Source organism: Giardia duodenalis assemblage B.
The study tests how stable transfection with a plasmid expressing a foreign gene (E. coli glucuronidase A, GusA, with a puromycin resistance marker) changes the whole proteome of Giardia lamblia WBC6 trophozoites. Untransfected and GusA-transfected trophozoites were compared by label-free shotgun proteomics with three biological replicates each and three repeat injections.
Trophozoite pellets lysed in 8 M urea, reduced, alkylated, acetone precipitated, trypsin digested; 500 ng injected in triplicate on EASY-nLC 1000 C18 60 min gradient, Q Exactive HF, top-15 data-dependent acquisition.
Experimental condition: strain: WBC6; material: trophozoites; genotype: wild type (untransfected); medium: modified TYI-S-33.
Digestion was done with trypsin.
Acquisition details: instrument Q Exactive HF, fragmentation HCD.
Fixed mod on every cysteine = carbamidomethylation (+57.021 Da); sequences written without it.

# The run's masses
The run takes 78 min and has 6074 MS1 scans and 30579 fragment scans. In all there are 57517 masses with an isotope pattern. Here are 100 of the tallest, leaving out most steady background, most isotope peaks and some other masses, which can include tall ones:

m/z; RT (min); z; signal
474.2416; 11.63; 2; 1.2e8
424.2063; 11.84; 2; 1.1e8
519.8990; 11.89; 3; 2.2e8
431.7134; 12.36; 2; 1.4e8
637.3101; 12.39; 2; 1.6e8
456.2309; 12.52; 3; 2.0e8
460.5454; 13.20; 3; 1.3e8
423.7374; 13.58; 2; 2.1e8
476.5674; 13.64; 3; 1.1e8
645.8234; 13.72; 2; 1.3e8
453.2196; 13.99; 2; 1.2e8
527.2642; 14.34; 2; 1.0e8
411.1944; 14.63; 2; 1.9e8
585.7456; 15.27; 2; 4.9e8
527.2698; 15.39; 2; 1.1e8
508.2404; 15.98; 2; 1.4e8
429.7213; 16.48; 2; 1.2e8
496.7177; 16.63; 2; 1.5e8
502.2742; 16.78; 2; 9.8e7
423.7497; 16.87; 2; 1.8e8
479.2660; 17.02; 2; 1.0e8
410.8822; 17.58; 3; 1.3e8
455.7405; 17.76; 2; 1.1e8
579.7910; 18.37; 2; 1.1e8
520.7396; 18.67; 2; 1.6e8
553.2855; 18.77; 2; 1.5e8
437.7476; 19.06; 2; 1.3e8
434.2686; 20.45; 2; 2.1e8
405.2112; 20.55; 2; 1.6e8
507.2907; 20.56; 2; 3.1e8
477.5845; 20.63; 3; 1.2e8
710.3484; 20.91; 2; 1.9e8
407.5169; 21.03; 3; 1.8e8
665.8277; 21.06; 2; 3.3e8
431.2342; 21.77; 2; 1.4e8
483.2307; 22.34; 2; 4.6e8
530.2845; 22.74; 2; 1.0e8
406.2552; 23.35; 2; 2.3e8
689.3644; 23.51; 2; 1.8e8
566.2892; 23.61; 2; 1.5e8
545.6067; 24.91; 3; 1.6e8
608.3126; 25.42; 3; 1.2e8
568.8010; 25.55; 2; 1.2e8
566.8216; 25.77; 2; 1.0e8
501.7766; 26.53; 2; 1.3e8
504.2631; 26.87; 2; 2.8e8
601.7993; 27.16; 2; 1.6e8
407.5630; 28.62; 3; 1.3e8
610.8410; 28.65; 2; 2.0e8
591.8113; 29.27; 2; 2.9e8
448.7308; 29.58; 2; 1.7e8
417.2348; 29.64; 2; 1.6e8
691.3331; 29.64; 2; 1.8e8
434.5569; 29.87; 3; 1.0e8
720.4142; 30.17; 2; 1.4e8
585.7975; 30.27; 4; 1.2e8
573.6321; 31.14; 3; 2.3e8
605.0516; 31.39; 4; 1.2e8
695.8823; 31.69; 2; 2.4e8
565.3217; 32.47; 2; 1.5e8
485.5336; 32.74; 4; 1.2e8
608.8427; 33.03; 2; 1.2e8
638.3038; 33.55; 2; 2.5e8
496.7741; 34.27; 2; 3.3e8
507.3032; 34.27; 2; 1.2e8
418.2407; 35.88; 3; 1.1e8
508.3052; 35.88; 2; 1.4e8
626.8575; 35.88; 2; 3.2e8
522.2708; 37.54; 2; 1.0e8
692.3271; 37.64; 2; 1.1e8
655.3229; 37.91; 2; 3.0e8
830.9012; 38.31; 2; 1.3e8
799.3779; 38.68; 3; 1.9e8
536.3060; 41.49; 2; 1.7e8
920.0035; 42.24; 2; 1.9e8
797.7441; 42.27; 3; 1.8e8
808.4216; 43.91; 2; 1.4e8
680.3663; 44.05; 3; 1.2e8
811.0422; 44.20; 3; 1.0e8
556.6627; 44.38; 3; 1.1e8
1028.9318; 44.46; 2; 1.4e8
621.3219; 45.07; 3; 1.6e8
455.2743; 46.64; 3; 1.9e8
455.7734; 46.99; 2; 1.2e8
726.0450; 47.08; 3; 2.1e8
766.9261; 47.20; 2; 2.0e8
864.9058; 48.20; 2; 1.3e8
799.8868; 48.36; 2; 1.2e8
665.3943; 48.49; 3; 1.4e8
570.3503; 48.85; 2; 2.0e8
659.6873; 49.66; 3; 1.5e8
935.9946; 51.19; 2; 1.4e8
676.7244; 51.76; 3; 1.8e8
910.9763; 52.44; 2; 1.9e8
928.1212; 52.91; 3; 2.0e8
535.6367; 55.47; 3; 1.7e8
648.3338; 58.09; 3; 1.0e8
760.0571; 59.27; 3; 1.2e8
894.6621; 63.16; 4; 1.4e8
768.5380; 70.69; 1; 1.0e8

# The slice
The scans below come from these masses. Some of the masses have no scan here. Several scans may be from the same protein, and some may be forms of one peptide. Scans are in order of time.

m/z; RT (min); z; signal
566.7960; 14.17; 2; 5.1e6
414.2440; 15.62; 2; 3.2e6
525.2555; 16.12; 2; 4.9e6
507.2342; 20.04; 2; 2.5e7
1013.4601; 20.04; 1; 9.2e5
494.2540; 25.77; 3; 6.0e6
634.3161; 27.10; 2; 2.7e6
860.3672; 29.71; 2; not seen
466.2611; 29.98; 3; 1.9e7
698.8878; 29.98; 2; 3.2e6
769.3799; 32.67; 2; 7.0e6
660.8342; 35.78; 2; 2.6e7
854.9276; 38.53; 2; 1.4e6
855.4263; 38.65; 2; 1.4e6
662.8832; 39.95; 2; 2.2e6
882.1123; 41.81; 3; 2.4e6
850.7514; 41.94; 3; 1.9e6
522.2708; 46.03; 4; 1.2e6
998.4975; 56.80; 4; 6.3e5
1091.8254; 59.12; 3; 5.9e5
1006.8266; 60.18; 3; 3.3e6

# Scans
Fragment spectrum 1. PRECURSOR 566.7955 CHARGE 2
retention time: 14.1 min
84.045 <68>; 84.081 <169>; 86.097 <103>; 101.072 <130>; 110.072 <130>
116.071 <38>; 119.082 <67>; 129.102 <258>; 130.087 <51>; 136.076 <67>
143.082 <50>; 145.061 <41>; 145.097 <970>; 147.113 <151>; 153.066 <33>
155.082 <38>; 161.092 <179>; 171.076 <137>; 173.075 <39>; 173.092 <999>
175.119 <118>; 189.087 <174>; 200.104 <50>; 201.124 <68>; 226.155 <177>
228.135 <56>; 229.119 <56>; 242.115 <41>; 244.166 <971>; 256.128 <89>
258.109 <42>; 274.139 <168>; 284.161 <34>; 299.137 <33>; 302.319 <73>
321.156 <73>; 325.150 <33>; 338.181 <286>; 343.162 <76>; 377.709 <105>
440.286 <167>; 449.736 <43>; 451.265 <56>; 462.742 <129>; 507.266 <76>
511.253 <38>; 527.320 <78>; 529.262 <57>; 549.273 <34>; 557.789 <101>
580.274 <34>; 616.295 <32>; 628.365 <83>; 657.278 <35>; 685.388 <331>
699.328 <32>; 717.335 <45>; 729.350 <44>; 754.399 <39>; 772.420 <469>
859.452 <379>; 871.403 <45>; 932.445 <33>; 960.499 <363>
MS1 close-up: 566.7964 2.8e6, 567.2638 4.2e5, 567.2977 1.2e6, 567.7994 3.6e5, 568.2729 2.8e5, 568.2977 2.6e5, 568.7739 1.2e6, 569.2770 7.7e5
Sequence: TATSSGTSPVPK (0.99)
Fragment matches: 147.113 -> y1, 244.166 -> y2, 440.286 -> y4, 527.320 -> y5, 628.365 -> y6, 685.388 -> y7, 772.420 -> y8, 859.452 -> y9, 960.499 -> y10, 173.092 -> b2, 274.139 -> b3, 129.102 -> y1-18, 130.087 -> y1-17, 226.155 -> y2-18, 377.709 -> y8-18^2, 507.266 -> y11-18^2, 155.082 -> b2-18, 256.128 -> b3-18, 343.162 -> b4-18, 145.097 -> a2, 557.789 -> precursor-18^2, 145.061 -> internal-SG, 161.092 -> internal-TS-28, 171.076 -> internal-TS-18, 189.087 -> internal-TS, 284.161 -> internal-SPV, 84.081 -> imm K-17

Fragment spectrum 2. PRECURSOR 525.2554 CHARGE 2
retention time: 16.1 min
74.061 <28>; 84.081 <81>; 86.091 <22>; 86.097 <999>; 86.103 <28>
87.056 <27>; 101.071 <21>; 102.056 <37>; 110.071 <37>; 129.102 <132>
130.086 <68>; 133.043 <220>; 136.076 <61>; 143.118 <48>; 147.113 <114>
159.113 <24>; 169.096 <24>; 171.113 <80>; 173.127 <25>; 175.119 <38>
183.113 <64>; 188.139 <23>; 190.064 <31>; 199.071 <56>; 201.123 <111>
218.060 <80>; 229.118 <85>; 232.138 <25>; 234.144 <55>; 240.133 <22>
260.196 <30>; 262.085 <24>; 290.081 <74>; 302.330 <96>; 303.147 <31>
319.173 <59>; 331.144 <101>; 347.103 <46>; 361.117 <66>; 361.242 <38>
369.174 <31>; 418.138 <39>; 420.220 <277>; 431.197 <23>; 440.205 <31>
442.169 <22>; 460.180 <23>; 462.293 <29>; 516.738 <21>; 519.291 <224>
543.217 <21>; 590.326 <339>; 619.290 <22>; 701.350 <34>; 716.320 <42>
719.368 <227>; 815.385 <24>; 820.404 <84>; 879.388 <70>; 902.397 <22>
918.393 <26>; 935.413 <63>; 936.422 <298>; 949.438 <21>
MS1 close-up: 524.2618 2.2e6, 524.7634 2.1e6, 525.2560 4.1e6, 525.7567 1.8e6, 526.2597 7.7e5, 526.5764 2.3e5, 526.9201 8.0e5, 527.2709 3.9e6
Sequence: IGCEAVTSGR (0.99)
Fragment matches: 175.119 -> y1, 232.138 -> y2, 319.173 -> y3, 420.220 -> y4, 519.291 -> y5, 590.326 -> y6, 719.368 -> y7, 879.388 -> y8, 440.205 -> y8^2, 936.422 -> y9, 171.113 -> b2, 331.144 -> b3, 460.180 -> b4, 701.350 -> y7-18, 431.197 -> y8-18^2, 143.118 -> a2, 303.147 -> a3, 516.738 -> precursor-17^2, 173.127 -> internal-VT-28, 183.113 -> internal-VT-18, 190.064 -> internal-GC-28, 201.123 -> internal-VT, 218.060 -> internal-GC, 262.085 -> internal-CE-28, 290.081 -> internal-CE, 347.103 -> internal-GCE, 361.117 -> internal-CEA, 418.138 -> internal-GCEA, 74.061 -> imm T, 86.097 -> imm L/I, 102.056 -> imm E, 133.043 -> imm C(cam)

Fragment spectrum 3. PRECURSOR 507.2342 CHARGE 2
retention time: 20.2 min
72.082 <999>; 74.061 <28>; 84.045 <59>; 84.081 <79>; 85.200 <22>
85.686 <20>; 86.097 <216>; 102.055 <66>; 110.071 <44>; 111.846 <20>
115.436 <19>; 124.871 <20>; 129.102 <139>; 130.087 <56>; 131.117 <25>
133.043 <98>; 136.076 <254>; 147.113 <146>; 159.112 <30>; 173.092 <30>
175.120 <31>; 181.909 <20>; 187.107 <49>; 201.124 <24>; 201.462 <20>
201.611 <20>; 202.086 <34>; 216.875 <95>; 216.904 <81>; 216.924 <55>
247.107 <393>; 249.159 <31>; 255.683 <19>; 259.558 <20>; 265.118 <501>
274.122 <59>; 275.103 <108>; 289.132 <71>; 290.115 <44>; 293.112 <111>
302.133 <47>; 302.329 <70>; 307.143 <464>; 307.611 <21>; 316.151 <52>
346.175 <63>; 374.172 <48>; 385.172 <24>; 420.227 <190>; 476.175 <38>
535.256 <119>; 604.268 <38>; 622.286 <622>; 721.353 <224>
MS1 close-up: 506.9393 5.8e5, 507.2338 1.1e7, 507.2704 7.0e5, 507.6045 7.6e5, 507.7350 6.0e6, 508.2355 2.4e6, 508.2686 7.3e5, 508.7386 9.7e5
Sequence: EYVSDICK (0.99)
Fragment matches: 147.113 -> y1, 307.143 -> y2, 420.227 -> y3, 535.256 -> y4, 622.286 -> y5, 721.353 -> y6, 293.112 -> b2, 129.102 -> y1-18, 130.087 -> y1-17, 289.132 -> y2-18, 290.115 -> y2-17, 275.103 -> b2-18, 374.172 -> b3-18, 102.055 -> a1, 265.118 -> a2, 159.112 -> internal-VS-28, 187.107 -> internal-VS, 274.122 -> internal-IC, 302.133 -> internal-VSD, 316.151 -> internal-SDI, 72.082 -> imm V, 84.045 -> imm E-18, 84.081 -> imm K-17, 86.097 -> imm L/I, 133.043 -> imm C(cam), 136.076 -> imm Y

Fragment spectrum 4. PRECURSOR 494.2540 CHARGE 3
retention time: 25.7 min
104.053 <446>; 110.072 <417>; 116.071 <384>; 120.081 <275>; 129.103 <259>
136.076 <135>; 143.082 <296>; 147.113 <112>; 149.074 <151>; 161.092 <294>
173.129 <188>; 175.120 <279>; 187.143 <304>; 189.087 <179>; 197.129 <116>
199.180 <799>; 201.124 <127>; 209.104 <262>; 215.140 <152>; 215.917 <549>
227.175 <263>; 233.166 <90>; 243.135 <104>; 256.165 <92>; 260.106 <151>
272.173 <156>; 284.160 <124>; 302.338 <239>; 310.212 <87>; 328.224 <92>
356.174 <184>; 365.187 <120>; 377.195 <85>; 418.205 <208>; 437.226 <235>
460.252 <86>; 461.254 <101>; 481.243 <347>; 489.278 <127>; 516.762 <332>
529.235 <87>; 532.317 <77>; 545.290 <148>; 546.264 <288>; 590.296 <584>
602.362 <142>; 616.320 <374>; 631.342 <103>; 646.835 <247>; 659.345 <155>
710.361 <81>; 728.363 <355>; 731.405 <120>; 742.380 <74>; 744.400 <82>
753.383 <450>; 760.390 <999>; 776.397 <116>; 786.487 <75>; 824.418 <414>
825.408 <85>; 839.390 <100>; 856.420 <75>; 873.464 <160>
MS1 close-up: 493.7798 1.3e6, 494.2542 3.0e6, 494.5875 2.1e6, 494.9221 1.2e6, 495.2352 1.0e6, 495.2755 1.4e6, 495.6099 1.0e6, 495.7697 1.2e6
Sequence: STIFAHAHALCPR (0.99)
Fragment matches: 175.120 -> y1, 272.173 -> y2, 545.290 -> y4, 616.320 -> y5, 753.383 -> y6, 377.195 -> y6^2, 824.418 -> y7, 481.243 -> y8^2, 516.762 -> y9^2, 590.296 -> y10^2, 646.835 -> y11^2, 189.087 -> b2, 728.363 -> b7, 284.160 -> b3-18, 710.361 -> b7-18, 161.092 -> a2, 356.174 -> internal-FAH, 110.072 -> imm H, 120.081 -> imm F
Probable co-eluting peptide: LLTIQGADR/2 at m/z 493.78, with 227.175 -> b2, 328.224 -> b3, 418.205 -> y4, 546.264 -> y5, 659.345 -> y6, 760.390 -> y7

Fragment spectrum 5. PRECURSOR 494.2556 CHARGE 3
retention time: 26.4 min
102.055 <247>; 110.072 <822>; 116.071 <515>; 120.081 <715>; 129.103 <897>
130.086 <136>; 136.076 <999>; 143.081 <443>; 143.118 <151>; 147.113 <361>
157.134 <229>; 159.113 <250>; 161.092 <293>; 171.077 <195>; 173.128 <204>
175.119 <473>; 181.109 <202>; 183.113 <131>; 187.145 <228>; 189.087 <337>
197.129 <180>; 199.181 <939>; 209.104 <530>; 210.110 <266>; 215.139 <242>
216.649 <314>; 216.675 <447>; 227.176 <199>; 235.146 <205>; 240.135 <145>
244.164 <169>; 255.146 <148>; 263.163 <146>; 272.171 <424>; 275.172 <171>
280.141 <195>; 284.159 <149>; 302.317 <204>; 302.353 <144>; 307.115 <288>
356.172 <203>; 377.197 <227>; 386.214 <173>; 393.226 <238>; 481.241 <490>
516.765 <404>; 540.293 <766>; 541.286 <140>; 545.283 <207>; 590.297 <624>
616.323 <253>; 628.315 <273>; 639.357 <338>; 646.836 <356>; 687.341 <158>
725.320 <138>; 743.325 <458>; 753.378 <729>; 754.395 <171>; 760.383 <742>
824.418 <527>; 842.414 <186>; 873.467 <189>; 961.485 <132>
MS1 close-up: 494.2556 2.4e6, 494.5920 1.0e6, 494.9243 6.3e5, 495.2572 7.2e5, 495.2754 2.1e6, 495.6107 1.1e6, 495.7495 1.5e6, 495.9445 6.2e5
Same precursor as scan 4. Recurring here: that scan's y5, y6, y6^2, y7, y8^2, y9^2, y10^2 and y11^2.
Sequence: STIFAHAHALCPR (0.99)
Fragment matches: 175.119 -> y1, 272.171 -> y2, 545.283 -> y4, 616.323 -> y5, 753.378 -> y6, 377.197 -> y6^2, 824.418 -> y7, 961.485 -> y8, 481.241 -> y8^2, 516.765 -> y9^2, 590.297 -> y10^2, 646.836 -> y11^2, 189.087 -> b2, 255.146 -> y2-17, 171.077 -> b2-18, 284.159 -> b3-18, 161.092 -> a2, 280.141 -> internal-AHA, 356.172 -> internal-FAH, 393.226 -> internal-AHAL, 110.072 -> imm H, 120.081 -> imm F

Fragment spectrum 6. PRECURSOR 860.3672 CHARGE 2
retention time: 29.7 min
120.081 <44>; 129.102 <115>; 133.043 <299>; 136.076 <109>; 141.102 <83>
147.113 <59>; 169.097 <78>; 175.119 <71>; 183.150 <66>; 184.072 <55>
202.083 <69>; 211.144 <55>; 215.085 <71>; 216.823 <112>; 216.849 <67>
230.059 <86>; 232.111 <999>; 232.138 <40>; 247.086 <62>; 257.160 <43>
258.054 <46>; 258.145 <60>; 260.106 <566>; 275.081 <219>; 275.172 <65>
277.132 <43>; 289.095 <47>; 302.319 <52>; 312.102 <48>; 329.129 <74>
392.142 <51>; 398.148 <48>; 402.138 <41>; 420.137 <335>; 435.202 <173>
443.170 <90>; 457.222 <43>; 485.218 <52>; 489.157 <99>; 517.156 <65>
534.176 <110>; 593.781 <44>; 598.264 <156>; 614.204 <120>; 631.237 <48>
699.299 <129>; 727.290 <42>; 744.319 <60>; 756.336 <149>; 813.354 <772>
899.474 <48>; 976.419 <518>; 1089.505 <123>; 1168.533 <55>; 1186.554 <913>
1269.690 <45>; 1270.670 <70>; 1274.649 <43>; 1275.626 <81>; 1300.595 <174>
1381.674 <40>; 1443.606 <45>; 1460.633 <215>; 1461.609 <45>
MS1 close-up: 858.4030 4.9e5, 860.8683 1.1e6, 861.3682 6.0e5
Sequence: CVCNPLYGGTYCQK (0.99)
Fragment matches: 147.113 -> y1, 275.172 -> y2, 435.202 -> y3, 598.264 -> y4, 756.336 -> y6, 813.354 -> y7, 976.419 -> y8, 1089.505 -> y9, 1186.554 -> y10, 593.781 -> y10^2, 1300.595 -> y11, 1460.633 -> y12, 260.106 -> b2, 420.137 -> b3, 534.176 -> b4, 631.237 -> b5, 744.319 -> b6, 129.102 -> y1-18, 257.160 -> y2-18, 258.145 -> y2-17, 1168.533 -> y10-18, 1443.606 -> y12-17, 517.156 -> b4-17, 614.204 -> b5-17, 727.290 -> b6-17, 133.043 -> a1, 232.111 -> a2, 392.142 -> a3, 183.150 -> internal-PL-28, 211.144 -> internal-PL, 247.086 -> internal-CN-28, 275.081 -> internal-CN, 289.095 -> internal-CQ, 485.218 -> internal-CNPL, 136.076 -> imm Y

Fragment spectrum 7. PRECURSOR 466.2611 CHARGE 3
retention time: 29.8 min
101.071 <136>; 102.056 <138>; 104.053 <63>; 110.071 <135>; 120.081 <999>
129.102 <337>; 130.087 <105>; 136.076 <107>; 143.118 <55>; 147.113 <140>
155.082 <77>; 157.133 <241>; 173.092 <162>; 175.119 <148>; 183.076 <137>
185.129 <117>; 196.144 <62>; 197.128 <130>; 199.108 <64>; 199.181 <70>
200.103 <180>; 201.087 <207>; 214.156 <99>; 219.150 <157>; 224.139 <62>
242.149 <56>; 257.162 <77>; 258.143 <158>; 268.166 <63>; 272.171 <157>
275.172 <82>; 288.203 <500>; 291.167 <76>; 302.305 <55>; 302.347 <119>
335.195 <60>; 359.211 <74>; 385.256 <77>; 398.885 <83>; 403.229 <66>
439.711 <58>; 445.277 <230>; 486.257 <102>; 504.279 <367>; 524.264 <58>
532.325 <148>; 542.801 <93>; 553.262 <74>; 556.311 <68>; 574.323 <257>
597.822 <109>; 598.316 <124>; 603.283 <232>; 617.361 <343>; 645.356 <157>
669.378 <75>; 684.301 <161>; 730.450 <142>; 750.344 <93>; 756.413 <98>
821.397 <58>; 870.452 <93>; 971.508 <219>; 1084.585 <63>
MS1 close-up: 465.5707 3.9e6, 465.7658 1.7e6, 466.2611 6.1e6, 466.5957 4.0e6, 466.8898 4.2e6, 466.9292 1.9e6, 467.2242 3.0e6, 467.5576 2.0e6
Sequence: IAQITNSHFIPR (0.99)
Fragment matches: 175.119 -> y1, 272.171 -> y2, 385.256 -> y3, 532.325 -> y4, 669.378 -> y5, 335.195 -> y5^2, 756.413 -> y6, 870.452 -> y7, 971.508 -> y8, 486.257 -> y8^2, 1084.585 -> y9, 542.801 -> y9^2, 185.129 -> b2, 597.822 -> y10-18^2, 598.316 -> y10-17^2, 157.133 -> a2, 101.071 -> imm Q, 110.071 -> imm H, 120.081 -> imm F
Probable co-eluting peptide: KMVEDFAEGLQK/3 at m/z 465.57, with 147.113 -> y1, 275.172 -> y2, 359.211 -> b3, 445.277 -> y4, 574.323 -> y5, 603.283 -> b5, 645.356 -> y6, 750.344 -> b6

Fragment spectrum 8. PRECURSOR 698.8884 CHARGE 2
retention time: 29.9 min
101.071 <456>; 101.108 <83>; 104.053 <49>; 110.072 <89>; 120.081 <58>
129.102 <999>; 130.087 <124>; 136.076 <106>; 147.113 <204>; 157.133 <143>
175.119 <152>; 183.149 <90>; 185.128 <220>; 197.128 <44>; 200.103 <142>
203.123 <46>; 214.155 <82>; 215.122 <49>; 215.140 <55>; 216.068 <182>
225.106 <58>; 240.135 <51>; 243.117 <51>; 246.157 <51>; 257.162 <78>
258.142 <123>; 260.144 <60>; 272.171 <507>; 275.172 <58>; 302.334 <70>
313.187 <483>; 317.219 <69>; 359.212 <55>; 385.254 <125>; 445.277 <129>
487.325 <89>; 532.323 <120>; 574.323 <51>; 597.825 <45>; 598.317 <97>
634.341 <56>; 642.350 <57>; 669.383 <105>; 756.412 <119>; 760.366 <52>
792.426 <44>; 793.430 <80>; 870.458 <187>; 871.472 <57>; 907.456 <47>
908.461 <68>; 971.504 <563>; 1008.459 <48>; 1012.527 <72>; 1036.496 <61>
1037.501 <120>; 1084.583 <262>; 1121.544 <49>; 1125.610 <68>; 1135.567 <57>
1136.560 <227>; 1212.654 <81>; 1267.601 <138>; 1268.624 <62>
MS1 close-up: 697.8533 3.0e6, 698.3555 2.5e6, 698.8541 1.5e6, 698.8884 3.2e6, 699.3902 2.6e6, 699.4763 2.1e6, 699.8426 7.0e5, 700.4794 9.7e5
The same neutral mass as scan 7, in a different charge state and at about the same time. The peaks in common include scan 7's y2, y3, y4, y5, y6, y7, y8 and y9.
Sequence: IAQITNSHFIPR (0.99)
Fragment matches: 175.119 -> y1, 272.171 -> y2, 385.254 -> y3, 532.323 -> y4, 669.383 -> y5, 756.412 -> y6, 870.458 -> y7, 971.504 -> y8, 1084.583 -> y9, 1212.654 -> y10, 642.350 -> y11^2, 185.128 -> b2, 313.187 -> b3, 1012.527 -> b9, 1125.610 -> b10, 597.825 -> y10-18^2, 598.317 -> y10-17^2, 157.133 -> a2, 197.128 -> internal-IT-18, 200.103 -> internal-AQ, 215.140 -> internal-IT, 101.071 -> imm Q, 110.072 -> imm H, 120.081 -> imm F
Probable co-eluting peptide: KMVEDFAEGLQK/2 at m/z 697.85, with 147.113 -> y1, 260.144 -> b2, 275.172 -> y2, 359.212 -> b3, 445.277 -> y4, 574.323 -> y5, 792.426 -> y7, 907.456 -> y8, 1036.496 -> y9, 1135.567 -> y10

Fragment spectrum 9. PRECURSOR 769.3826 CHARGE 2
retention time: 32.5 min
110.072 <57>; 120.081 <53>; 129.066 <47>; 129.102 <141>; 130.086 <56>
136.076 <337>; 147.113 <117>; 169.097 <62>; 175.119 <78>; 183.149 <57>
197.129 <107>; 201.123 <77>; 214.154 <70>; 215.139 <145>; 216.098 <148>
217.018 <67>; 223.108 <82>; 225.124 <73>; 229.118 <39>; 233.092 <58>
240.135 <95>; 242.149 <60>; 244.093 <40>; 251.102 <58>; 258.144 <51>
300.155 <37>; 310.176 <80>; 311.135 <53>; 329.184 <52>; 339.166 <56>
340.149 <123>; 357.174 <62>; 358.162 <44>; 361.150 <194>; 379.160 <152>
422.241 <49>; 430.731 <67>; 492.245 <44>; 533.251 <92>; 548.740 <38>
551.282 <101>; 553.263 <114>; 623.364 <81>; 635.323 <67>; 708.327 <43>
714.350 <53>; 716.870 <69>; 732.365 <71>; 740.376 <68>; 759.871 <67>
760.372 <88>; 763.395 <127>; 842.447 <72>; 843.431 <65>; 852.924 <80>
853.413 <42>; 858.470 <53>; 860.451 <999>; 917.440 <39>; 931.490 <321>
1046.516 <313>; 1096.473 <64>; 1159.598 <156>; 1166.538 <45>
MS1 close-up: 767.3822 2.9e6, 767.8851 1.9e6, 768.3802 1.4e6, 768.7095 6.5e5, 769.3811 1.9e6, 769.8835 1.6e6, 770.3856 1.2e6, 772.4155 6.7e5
Sequence: YSQLDAPPINEYK (0.99)
Fragment matches: 147.113 -> y1, 310.176 -> y2, 553.263 -> y4, 763.395 -> y6, 860.451 -> y7, 430.731 -> y7^2, 931.490 -> y8, 1046.516 -> y9, 1159.598 -> y10, 251.102 -> b2, 379.160 -> b3, 492.245 -> b4, 129.102 -> y1-18, 130.086 -> y1-17, 842.447 -> y7-18, 843.431 -> y7-17, 635.323 -> y11-18^2, 233.092 -> b2-18, 361.150 -> b3-18, 223.108 -> a2, 760.372 -> precursor-18^2, 169.097 -> internal-AP, 201.123 -> internal-LD-28, 214.154 -> internal-QL-28, 216.098 -> internal-SQ, 229.118 -> internal-LD, 242.149 -> internal-QL, 244.093 -> internal-NE, 300.155 -> internal-LDA, 329.184 -> internal-SQL, 357.174 -> internal-QLD, 422.241 -> internal-PPIN, 551.282 -> internal-PPINE, 714.350 -> internal-PPINEY, 136.076 -> imm Y

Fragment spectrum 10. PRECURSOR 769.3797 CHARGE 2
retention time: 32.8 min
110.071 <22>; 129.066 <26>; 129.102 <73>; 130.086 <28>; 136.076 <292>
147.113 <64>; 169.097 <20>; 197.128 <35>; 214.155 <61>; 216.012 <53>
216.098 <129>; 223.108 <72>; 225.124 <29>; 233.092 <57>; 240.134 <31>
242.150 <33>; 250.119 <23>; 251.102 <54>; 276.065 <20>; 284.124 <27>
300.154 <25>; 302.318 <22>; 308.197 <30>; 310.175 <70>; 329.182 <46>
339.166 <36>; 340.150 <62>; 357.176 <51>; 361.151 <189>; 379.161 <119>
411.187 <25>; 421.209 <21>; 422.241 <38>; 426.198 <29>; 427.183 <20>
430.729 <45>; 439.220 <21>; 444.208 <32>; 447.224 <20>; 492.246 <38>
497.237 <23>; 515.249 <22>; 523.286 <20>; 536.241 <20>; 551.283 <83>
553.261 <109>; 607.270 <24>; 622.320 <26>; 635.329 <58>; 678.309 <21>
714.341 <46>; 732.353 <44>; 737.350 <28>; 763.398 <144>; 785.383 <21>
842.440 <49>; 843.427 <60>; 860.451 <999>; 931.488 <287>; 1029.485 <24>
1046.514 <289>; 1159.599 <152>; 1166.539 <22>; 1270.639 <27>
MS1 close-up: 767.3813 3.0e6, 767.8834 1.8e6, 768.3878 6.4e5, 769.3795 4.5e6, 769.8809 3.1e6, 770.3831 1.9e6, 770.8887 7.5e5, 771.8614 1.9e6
The same precursor as scan 9 and at about the same time. The peaks in common include scan 9's y2, y4, y6, y7, y7^2, y8, y9 and y10.
Sequence: YSQLDAPPINEYK (0.99)
Fragment matches: 147.113 -> y1, 310.175 -> y2, 439.220 -> y3, 553.261 -> y4, 763.398 -> y6, 860.451 -> y7, 430.729 -> y7^2, 931.488 -> y8, 1046.514 -> y9, 1159.599 -> y10, 251.102 -> b2, 379.161 -> b3, 492.246 -> b4, 607.270 -> b5, 678.309 -> b6, 129.102 -> y1-18, 130.086 -> y1-17, 421.209 -> y3-18, 536.241 -> y4-17, 842.440 -> y7-18, 843.427 -> y7-17, 1029.485 -> y9-17, 515.249 -> y9-17^2, 1270.639 -> y11-17, 635.329 -> y11-18^2, 233.092 -> b2-18, 361.151 -> b3-18, 223.108 -> a2, 169.097 -> internal-AP, 214.155 -> internal-QL-28, 216.098 -> internal-SQ, 242.150 -> internal-QL, 284.124 -> internal-DAP, 300.154 -> internal-LDA, 308.197 -> internal-PPI, 329.182 -> internal-SQL, 357.176 -> internal-QLD, 422.241 -> internal-PPIN, 444.208 -> internal-SQLD, 551.283 -> internal-PPINE, 714.341 -> internal-PPINEY, 136.076 -> imm Y

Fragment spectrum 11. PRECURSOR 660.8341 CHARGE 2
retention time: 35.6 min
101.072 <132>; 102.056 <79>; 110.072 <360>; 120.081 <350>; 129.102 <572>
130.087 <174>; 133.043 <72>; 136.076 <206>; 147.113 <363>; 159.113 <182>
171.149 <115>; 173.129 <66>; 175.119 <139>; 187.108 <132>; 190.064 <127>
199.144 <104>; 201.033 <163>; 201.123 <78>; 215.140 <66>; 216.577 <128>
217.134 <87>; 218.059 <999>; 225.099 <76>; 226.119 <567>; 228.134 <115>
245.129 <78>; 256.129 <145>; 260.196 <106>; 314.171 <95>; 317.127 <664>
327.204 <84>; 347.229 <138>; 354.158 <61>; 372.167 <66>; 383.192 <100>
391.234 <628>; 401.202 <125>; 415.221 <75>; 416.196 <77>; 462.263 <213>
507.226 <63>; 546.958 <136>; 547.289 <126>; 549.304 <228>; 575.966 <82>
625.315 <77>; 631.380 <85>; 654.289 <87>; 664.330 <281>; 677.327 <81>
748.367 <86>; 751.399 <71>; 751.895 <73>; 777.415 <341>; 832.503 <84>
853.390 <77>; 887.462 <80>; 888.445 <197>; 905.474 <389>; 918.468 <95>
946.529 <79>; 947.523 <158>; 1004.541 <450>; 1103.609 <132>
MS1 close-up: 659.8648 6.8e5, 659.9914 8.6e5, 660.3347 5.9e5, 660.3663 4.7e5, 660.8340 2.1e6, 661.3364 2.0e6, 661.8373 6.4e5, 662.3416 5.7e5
Sequence: GCVVQIDSAPFK (0.99)
Fragment matches: 147.113 -> y1, 391.234 -> y3, 549.304 -> y5, 664.330 -> y6, 777.415 -> y7, 905.474 -> y8, 1004.541 -> y9, 1103.609 -> y10, 218.059 -> b2, 317.127 -> b3, 416.196 -> b4, 129.102 -> y1-18, 130.087 -> y1-17, 887.462 -> y8-18, 888.445 -> y8-17, 190.064 -> a2, 171.149 -> internal-VV-28, 199.144 -> internal-VV, 217.134 -> internal-PF-28, 228.134 -> internal-VQ, 245.129 -> internal-PF, 256.129 -> internal-SAP, 327.204 -> internal-VVQ, 101.072 -> imm Q, 120.081 -> imm F, 133.043 -> imm C(cam)

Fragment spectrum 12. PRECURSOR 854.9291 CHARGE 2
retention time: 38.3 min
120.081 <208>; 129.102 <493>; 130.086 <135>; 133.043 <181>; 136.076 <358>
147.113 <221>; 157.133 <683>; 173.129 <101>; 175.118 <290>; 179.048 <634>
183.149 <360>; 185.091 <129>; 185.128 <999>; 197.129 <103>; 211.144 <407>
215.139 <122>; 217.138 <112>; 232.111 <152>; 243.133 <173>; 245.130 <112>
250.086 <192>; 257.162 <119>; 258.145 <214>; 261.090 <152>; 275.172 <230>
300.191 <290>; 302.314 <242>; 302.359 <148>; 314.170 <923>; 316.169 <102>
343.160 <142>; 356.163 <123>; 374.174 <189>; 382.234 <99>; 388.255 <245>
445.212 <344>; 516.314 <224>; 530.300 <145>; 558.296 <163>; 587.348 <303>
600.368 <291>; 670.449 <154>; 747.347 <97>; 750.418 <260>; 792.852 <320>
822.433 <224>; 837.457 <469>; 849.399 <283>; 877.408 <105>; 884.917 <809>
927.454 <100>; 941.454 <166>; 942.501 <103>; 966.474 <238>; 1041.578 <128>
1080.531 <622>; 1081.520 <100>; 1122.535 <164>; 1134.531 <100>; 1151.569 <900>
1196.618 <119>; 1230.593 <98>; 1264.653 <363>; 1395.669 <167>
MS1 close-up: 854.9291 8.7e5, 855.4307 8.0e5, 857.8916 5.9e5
Sequence: ALEMLANESYAQIQK (0.99)
Fragment matches: 147.113 -> y1, 275.172 -> y2, 388.255 -> y3, 516.314 -> y4, 587.348 -> y5, 750.418 -> y6, 1080.531 -> y9, 1151.569 -> y10, 1264.653 -> y11, 185.128 -> b2, 314.170 -> b3, 445.212 -> b4, 558.296 -> b5, 129.102 -> y1-18, 130.086 -> y1-17, 257.162 -> y2-18, 258.145 -> y2-17, 157.133 -> a2, 530.300 -> a5, 215.139 -> internal-LE-28, 217.138 -> internal-ML-28, 243.133 -> internal-LE, 245.130 -> internal-ML, 261.090 -> internal-EM, 316.169 -> internal-MLA, 356.163 -> internal-LEM-18, 374.174 -> internal-LEM, 136.076 -> imm Y

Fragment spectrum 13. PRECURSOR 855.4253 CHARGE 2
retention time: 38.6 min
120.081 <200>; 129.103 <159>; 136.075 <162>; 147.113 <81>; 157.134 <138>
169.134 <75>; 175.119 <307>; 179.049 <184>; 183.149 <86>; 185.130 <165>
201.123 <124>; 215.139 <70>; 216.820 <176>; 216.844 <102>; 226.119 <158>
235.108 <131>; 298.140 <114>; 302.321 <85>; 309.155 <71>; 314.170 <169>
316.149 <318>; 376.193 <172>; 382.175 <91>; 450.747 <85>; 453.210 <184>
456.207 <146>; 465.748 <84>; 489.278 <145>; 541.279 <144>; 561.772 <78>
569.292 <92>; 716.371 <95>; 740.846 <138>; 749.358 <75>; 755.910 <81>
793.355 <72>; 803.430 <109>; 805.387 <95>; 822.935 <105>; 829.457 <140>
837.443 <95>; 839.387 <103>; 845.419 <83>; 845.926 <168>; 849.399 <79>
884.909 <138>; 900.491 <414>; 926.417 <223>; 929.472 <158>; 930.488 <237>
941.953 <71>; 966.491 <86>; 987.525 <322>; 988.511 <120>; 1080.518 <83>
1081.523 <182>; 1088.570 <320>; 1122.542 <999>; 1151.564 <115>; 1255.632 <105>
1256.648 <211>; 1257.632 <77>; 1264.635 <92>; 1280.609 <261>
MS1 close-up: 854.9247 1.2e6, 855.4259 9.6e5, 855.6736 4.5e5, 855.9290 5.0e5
Sequence: ISDLGTPVSGLTDYDR picked at isotope +1 (0.90)
Fragment matches: 175.119 -> y1, 453.210 -> y3, 839.387 -> y7, 926.417 -> y8, 1122.542 -> y10, 561.772 -> y10^2, 1280.609 -> y12, 201.123 -> b2, 316.149 -> b3, 1256.648 -> b13, 298.140 -> b3-18, 569.292 -> b6-18, 845.926 -> precursor-18^2, 136.075 -> imm Y

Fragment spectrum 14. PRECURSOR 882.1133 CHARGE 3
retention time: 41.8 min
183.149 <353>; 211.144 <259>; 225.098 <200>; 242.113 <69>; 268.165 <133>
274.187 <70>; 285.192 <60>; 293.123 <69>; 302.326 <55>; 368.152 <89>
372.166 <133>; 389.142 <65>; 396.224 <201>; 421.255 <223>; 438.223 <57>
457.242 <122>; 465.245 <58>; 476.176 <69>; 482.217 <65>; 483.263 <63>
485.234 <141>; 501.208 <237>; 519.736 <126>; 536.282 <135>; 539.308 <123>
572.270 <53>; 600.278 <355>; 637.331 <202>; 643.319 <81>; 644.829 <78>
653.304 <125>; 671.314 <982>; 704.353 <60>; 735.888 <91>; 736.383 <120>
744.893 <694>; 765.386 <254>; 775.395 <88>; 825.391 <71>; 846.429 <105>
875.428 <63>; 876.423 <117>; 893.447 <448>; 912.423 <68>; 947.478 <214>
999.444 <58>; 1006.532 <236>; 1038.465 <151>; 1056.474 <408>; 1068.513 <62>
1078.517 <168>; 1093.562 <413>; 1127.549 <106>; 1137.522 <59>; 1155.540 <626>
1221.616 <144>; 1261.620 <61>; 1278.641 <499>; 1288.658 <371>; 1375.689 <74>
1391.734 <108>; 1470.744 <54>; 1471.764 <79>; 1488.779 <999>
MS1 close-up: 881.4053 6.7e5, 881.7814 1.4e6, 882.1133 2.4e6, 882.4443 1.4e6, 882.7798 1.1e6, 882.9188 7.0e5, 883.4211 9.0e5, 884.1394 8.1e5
Sequence: SHFEVAPGSSGVPLGQSIQQTDFVR picked at isotope +1 (0.99)
Fragment matches: 274.187 -> y2, 421.255 -> y3, 536.282 -> y4, 637.331 -> y5, 765.386 -> y6, 893.447 -> y7, 1006.532 -> y8, 1093.562 -> y9, 1221.616 -> y10, 1278.641 -> y11, 1391.734 -> y12, 1488.779 -> y13, 744.893 -> y13^2, 225.098 -> b2, 372.166 -> b3, 501.208 -> b4, 600.278 -> b5, 671.314 -> b6, 825.391 -> b8, 912.423 -> b9, 999.444 -> b10, 1056.474 -> b11, 1155.540 -> b12, 876.423 -> y7-17, 438.223 -> y7-18^2, 1261.620 -> y11-17, 1471.764 -> y13-17, 735.888 -> y13-18^2, 736.383 -> y13-17^2, 653.304 -> b6-18, 1038.465 -> b11-18, 519.736 -> b11-18^2, 1137.522 -> b12-18, 643.319 -> a6, 1127.549 -> a12, 183.149 -> internal-PL-28, 211.144 -> internal-PL, 242.113 -> internal-PGS, 268.165 -> internal-VAP, 396.224 -> internal-PLGQ, 457.242 -> internal-QSIQ, 485.234 -> internal-PGSSGV

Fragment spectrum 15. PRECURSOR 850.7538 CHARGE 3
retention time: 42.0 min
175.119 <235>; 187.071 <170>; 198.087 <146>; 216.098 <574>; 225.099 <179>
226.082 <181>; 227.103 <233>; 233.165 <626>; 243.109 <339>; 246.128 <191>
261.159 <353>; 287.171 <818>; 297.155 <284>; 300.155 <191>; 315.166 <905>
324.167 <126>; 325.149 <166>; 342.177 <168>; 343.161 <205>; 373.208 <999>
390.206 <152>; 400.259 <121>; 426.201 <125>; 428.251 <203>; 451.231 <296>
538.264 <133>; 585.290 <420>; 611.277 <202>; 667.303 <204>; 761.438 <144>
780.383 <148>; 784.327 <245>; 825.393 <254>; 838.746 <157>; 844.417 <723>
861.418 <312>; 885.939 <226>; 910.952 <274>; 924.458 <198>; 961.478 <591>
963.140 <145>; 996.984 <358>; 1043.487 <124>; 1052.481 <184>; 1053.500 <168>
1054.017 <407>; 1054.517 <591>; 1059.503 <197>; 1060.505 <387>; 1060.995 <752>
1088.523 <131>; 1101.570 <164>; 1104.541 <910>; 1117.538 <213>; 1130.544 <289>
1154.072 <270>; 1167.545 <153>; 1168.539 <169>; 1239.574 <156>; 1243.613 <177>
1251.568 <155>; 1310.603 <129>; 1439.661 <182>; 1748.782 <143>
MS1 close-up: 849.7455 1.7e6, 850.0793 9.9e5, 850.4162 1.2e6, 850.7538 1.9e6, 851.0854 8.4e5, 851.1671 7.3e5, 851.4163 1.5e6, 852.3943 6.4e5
Sequence: QNVTNATVSNIRPAALDMSDFER picked at isotope +1 (0.99)
Fragment matches: 175.119 -> y1, 451.231 -> y3, 784.327 -> y6, 1251.568 -> y11, 861.418 -> y15^2, 910.952 -> y16^2, 961.478 -> y17^2, 1054.017 -> y19^2, 1104.541 -> y20^2, 1154.072 -> y21^2, 243.109 -> b2, 342.177 -> b3, 225.099 -> b2-18, 226.082 -> b2-17, 324.167 -> b3-18, 325.149 -> b3-17, 426.201 -> b4-17, 611.277 -> b6-17, 844.417 -> precursor-18^3, 297.155 -> internal-NVT-18, 300.155 -> internal-ALD, 315.166 -> internal-NVT, 1054.517 -> y19^2 M+1

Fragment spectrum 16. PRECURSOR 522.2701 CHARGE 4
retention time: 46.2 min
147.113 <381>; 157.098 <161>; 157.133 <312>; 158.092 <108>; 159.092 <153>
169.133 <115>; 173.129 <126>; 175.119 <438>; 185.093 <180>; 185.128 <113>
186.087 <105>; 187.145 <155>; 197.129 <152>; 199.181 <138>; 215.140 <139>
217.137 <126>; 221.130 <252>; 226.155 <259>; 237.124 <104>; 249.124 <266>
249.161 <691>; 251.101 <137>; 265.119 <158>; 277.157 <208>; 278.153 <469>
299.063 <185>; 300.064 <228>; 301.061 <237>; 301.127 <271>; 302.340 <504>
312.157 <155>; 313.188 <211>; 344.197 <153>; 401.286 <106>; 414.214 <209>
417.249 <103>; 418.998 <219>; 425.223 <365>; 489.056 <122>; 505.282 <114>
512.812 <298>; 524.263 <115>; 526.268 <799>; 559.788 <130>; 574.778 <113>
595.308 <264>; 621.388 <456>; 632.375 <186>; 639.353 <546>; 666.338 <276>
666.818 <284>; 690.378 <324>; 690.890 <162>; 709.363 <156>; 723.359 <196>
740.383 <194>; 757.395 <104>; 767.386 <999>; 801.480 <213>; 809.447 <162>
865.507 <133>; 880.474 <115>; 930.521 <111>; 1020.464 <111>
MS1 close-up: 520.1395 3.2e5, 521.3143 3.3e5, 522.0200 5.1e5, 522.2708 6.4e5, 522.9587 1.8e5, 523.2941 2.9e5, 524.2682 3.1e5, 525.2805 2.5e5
Sequence: SPKPCGLKDYEGLLTFMK picked at isotope +2 (0.99)
Fragment matches: 147.113 -> y1, 278.153 -> y2, 425.223 -> y3, 526.268 -> y4, 639.353 -> y5, 666.338 -> y17^3, 185.093 -> b2, 313.188 -> b3, 157.098 -> b3^2, 740.383 -> b7, 666.818 -> b12^2, 723.359 -> b13^2

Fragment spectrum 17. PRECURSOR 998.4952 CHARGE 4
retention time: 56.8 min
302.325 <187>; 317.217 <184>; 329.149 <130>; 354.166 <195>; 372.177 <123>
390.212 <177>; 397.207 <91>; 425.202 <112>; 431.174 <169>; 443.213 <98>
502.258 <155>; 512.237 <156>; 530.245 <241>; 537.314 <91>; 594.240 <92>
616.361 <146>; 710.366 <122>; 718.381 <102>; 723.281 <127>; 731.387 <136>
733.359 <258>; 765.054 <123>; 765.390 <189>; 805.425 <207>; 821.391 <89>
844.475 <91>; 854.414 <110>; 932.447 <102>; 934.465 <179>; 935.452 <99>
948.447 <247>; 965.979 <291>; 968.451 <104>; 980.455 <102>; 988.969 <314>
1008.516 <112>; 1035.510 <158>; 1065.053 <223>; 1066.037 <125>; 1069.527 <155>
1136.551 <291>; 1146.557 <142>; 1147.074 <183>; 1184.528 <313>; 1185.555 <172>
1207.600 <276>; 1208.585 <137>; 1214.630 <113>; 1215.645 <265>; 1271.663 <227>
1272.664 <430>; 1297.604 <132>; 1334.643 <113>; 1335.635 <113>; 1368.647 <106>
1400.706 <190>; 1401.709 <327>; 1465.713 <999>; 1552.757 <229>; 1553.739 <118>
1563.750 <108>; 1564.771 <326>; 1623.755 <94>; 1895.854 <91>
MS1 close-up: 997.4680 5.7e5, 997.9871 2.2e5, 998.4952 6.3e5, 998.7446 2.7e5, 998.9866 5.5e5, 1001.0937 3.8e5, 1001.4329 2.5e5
Sequence: LIGPPSLHN(deam)DVAHHAAAEIANYMSSAIATTESANASISR picked at isotope +2 (0.35) or LIGPPSLHNDVAHHAAAEIANYMSSAIATTESANASISR picked at isotope +3 (0.20)
Deamidation and a 13C precursor both add about 1 Da.
Fragment matches, taking the likeliest candidate: 718.381 -> y7, 805.425 -> y8, 934.465 -> y9, 1035.510 -> y10, 1136.551 -> y11, 1207.600 -> y12, 1215.645 -> b12, 1008.516 -> b20^2, 1147.074 -> b22^2, 765.054 -> b22^3, 765.390 -> b22^3 M+1

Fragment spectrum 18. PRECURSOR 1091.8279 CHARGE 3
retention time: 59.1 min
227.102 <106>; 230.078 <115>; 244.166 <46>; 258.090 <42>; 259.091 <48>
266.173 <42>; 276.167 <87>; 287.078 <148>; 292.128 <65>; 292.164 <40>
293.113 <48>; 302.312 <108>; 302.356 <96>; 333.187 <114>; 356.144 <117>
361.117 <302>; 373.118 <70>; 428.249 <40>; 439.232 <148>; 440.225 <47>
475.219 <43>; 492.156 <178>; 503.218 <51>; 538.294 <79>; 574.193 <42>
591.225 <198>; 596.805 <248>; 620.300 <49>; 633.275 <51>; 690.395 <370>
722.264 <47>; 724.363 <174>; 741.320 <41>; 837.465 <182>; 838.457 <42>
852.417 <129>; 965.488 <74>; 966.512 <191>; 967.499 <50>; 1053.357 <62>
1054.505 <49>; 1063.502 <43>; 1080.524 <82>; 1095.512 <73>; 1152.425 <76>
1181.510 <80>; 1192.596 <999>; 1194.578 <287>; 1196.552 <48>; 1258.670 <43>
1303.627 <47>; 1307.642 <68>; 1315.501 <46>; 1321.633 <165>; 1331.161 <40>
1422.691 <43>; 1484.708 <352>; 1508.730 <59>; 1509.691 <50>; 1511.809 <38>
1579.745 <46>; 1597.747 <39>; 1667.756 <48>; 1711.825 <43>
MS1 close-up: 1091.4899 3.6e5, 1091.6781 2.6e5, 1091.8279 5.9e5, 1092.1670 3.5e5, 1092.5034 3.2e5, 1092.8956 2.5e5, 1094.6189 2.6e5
Sequence: NDMMVM(ox)SDEVYQTNIYEPEEFPFLSAR picked at isotope +2 (0.85)
Fragment matches: 333.187 -> y3, 690.395 -> y6, 837.465 -> y7, 966.512 -> y8, 1192.596 -> y10, 596.805 -> y10^2, 1321.633 -> y11, 1484.708 -> y12, 1711.825 -> y14, 230.078 -> b2, 361.117 -> b3, 492.156 -> b4, 591.225 -> b5, 1303.627 -> y11-18, 574.193 -> b5-17, 227.102 -> internal-EP, 259.091 -> internal-EE, 292.128 -> internal-YQ, 293.113 -> internal-YE, 356.144 -> internal-EPE

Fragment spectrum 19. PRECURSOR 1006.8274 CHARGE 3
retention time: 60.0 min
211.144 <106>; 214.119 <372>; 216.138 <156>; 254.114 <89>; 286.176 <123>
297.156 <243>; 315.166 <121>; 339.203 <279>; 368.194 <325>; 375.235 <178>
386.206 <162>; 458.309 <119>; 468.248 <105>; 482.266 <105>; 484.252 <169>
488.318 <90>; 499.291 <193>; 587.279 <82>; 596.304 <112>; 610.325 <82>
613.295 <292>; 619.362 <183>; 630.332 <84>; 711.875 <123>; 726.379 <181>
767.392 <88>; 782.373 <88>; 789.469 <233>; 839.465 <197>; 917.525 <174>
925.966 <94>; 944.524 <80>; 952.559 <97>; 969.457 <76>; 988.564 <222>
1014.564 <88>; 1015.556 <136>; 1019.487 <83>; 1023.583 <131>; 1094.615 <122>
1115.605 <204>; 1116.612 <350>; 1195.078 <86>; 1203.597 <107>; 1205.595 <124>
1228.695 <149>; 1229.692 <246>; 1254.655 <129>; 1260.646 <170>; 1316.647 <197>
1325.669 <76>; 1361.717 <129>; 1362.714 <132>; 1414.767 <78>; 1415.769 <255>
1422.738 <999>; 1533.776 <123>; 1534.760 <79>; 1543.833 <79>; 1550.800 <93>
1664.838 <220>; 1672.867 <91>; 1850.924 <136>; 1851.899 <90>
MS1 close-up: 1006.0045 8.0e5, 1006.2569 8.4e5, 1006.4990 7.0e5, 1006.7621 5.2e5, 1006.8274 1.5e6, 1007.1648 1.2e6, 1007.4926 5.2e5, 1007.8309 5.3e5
Sequence: NVTALMYTSWWNQPACAALLIEHEAK picked at isotope +1 (0.99)
Fragment matches: 484.252 -> y4, 613.295 -> y5, 726.379 -> y6, 839.465 -> y7, 952.559 -> y8, 1023.583 -> y9, 1094.615 -> y10, 1254.655 -> y11, 1422.738 -> y13, 711.875 -> y13^2, 1550.800 -> y14, 1664.838 -> y15, 1850.924 -> y16, 925.966 -> y16^2, 1316.647 -> y22^2, 214.119 -> b2, 315.166 -> b3, 386.206 -> b4, 499.291 -> b5, 630.332 -> b6, 1533.776 -> y14-17, 767.392 -> y14-17^2, 297.156 -> b3-18, 368.194 -> b4-18, 482.266 -> b5-17, 286.176 -> internal-TAL

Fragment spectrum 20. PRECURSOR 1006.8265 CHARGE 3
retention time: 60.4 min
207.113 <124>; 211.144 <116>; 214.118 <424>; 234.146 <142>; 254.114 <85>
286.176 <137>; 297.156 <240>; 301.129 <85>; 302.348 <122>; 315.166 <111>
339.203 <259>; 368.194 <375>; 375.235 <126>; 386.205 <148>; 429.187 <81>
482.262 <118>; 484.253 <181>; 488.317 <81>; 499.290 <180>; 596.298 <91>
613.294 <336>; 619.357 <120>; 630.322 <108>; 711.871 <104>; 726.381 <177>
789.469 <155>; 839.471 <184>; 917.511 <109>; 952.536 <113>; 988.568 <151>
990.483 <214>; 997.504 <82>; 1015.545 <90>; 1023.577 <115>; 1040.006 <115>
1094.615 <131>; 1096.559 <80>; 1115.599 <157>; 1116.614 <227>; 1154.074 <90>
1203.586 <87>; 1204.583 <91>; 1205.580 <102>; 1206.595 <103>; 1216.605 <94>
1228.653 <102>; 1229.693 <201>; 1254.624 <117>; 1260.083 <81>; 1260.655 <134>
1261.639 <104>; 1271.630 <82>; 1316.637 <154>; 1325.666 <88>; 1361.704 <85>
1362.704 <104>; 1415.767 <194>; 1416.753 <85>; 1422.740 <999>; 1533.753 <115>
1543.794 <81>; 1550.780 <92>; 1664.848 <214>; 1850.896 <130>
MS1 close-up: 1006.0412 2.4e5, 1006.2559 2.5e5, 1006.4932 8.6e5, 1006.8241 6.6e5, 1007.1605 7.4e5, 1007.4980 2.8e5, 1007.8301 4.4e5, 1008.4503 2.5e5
Sequence: NVTALMYTSWWNQPACAALLIEHEAK picked at isotope +1 (0.99)
Fragment matches: 484.253 -> y4, 613.294 -> y5, 726.381 -> y6, 839.471 -> y7, 952.536 -> y8, 1023.577 -> y9, 1094.615 -> y10, 1325.666 -> y12, 1422.740 -> y13, 711.871 -> y13^2, 1550.780 -> y14, 1664.848 -> y15, 1850.896 -> y16, 1260.083 -> y21^2, 1316.637 -> y22^2, 214.118 -> b2, 315.166 -> b3, 386.205 -> b4, 499.290 -> b5, 630.322 -> b6, 1533.753 -> y14-17, 297.156 -> b3-18, 368.194 -> b4-18, 482.262 -> b5-17, 286.176 -> internal-TAL, 301.129 -> internal-WN, 429.187 -> internal-WNQ

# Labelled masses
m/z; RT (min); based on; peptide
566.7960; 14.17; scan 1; TATSSGTSPVPK
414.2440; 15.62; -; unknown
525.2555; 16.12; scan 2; IGCEAVTSGR
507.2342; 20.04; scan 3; EYVSDICK
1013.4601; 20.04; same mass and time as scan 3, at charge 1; EYVSDICK
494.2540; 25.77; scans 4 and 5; STIFAHAHALCPR
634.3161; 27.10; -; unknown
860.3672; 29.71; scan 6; CVCNPLYGGTYCQK
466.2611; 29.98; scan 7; IAQITNSHFIPR
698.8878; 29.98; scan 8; IAQITNSHFIPR
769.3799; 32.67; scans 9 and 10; YSQLDAPPINEYK
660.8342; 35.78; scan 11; GCVVQIDSAPFK
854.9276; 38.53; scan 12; ALEMLANESYAQIQK
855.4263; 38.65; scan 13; ISDLGTPVSGLTDYDR picked at isotope +1
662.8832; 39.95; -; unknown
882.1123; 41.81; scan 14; SHFEVAPGSSGVPLGQSIQQTDFVR picked at isotope +1
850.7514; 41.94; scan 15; QNVTNATVSNIRPAALDMSDFER picked at isotope +1
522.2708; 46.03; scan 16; SPKPCGLKDYEGLLTFMK picked at isotope +2
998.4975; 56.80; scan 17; LIGPPSLHN(deam)DVAHHAAAEIANYMSSAIATTESANASISR picked at isotope +2 (only a guess)
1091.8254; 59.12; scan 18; NDMMVM(ox)SDEVYQTNIYEPEEFPFLSAR picked at isotope +2
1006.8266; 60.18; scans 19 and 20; NVTALMYTSWWNQPACAALLIEHEAK picked at isotope +1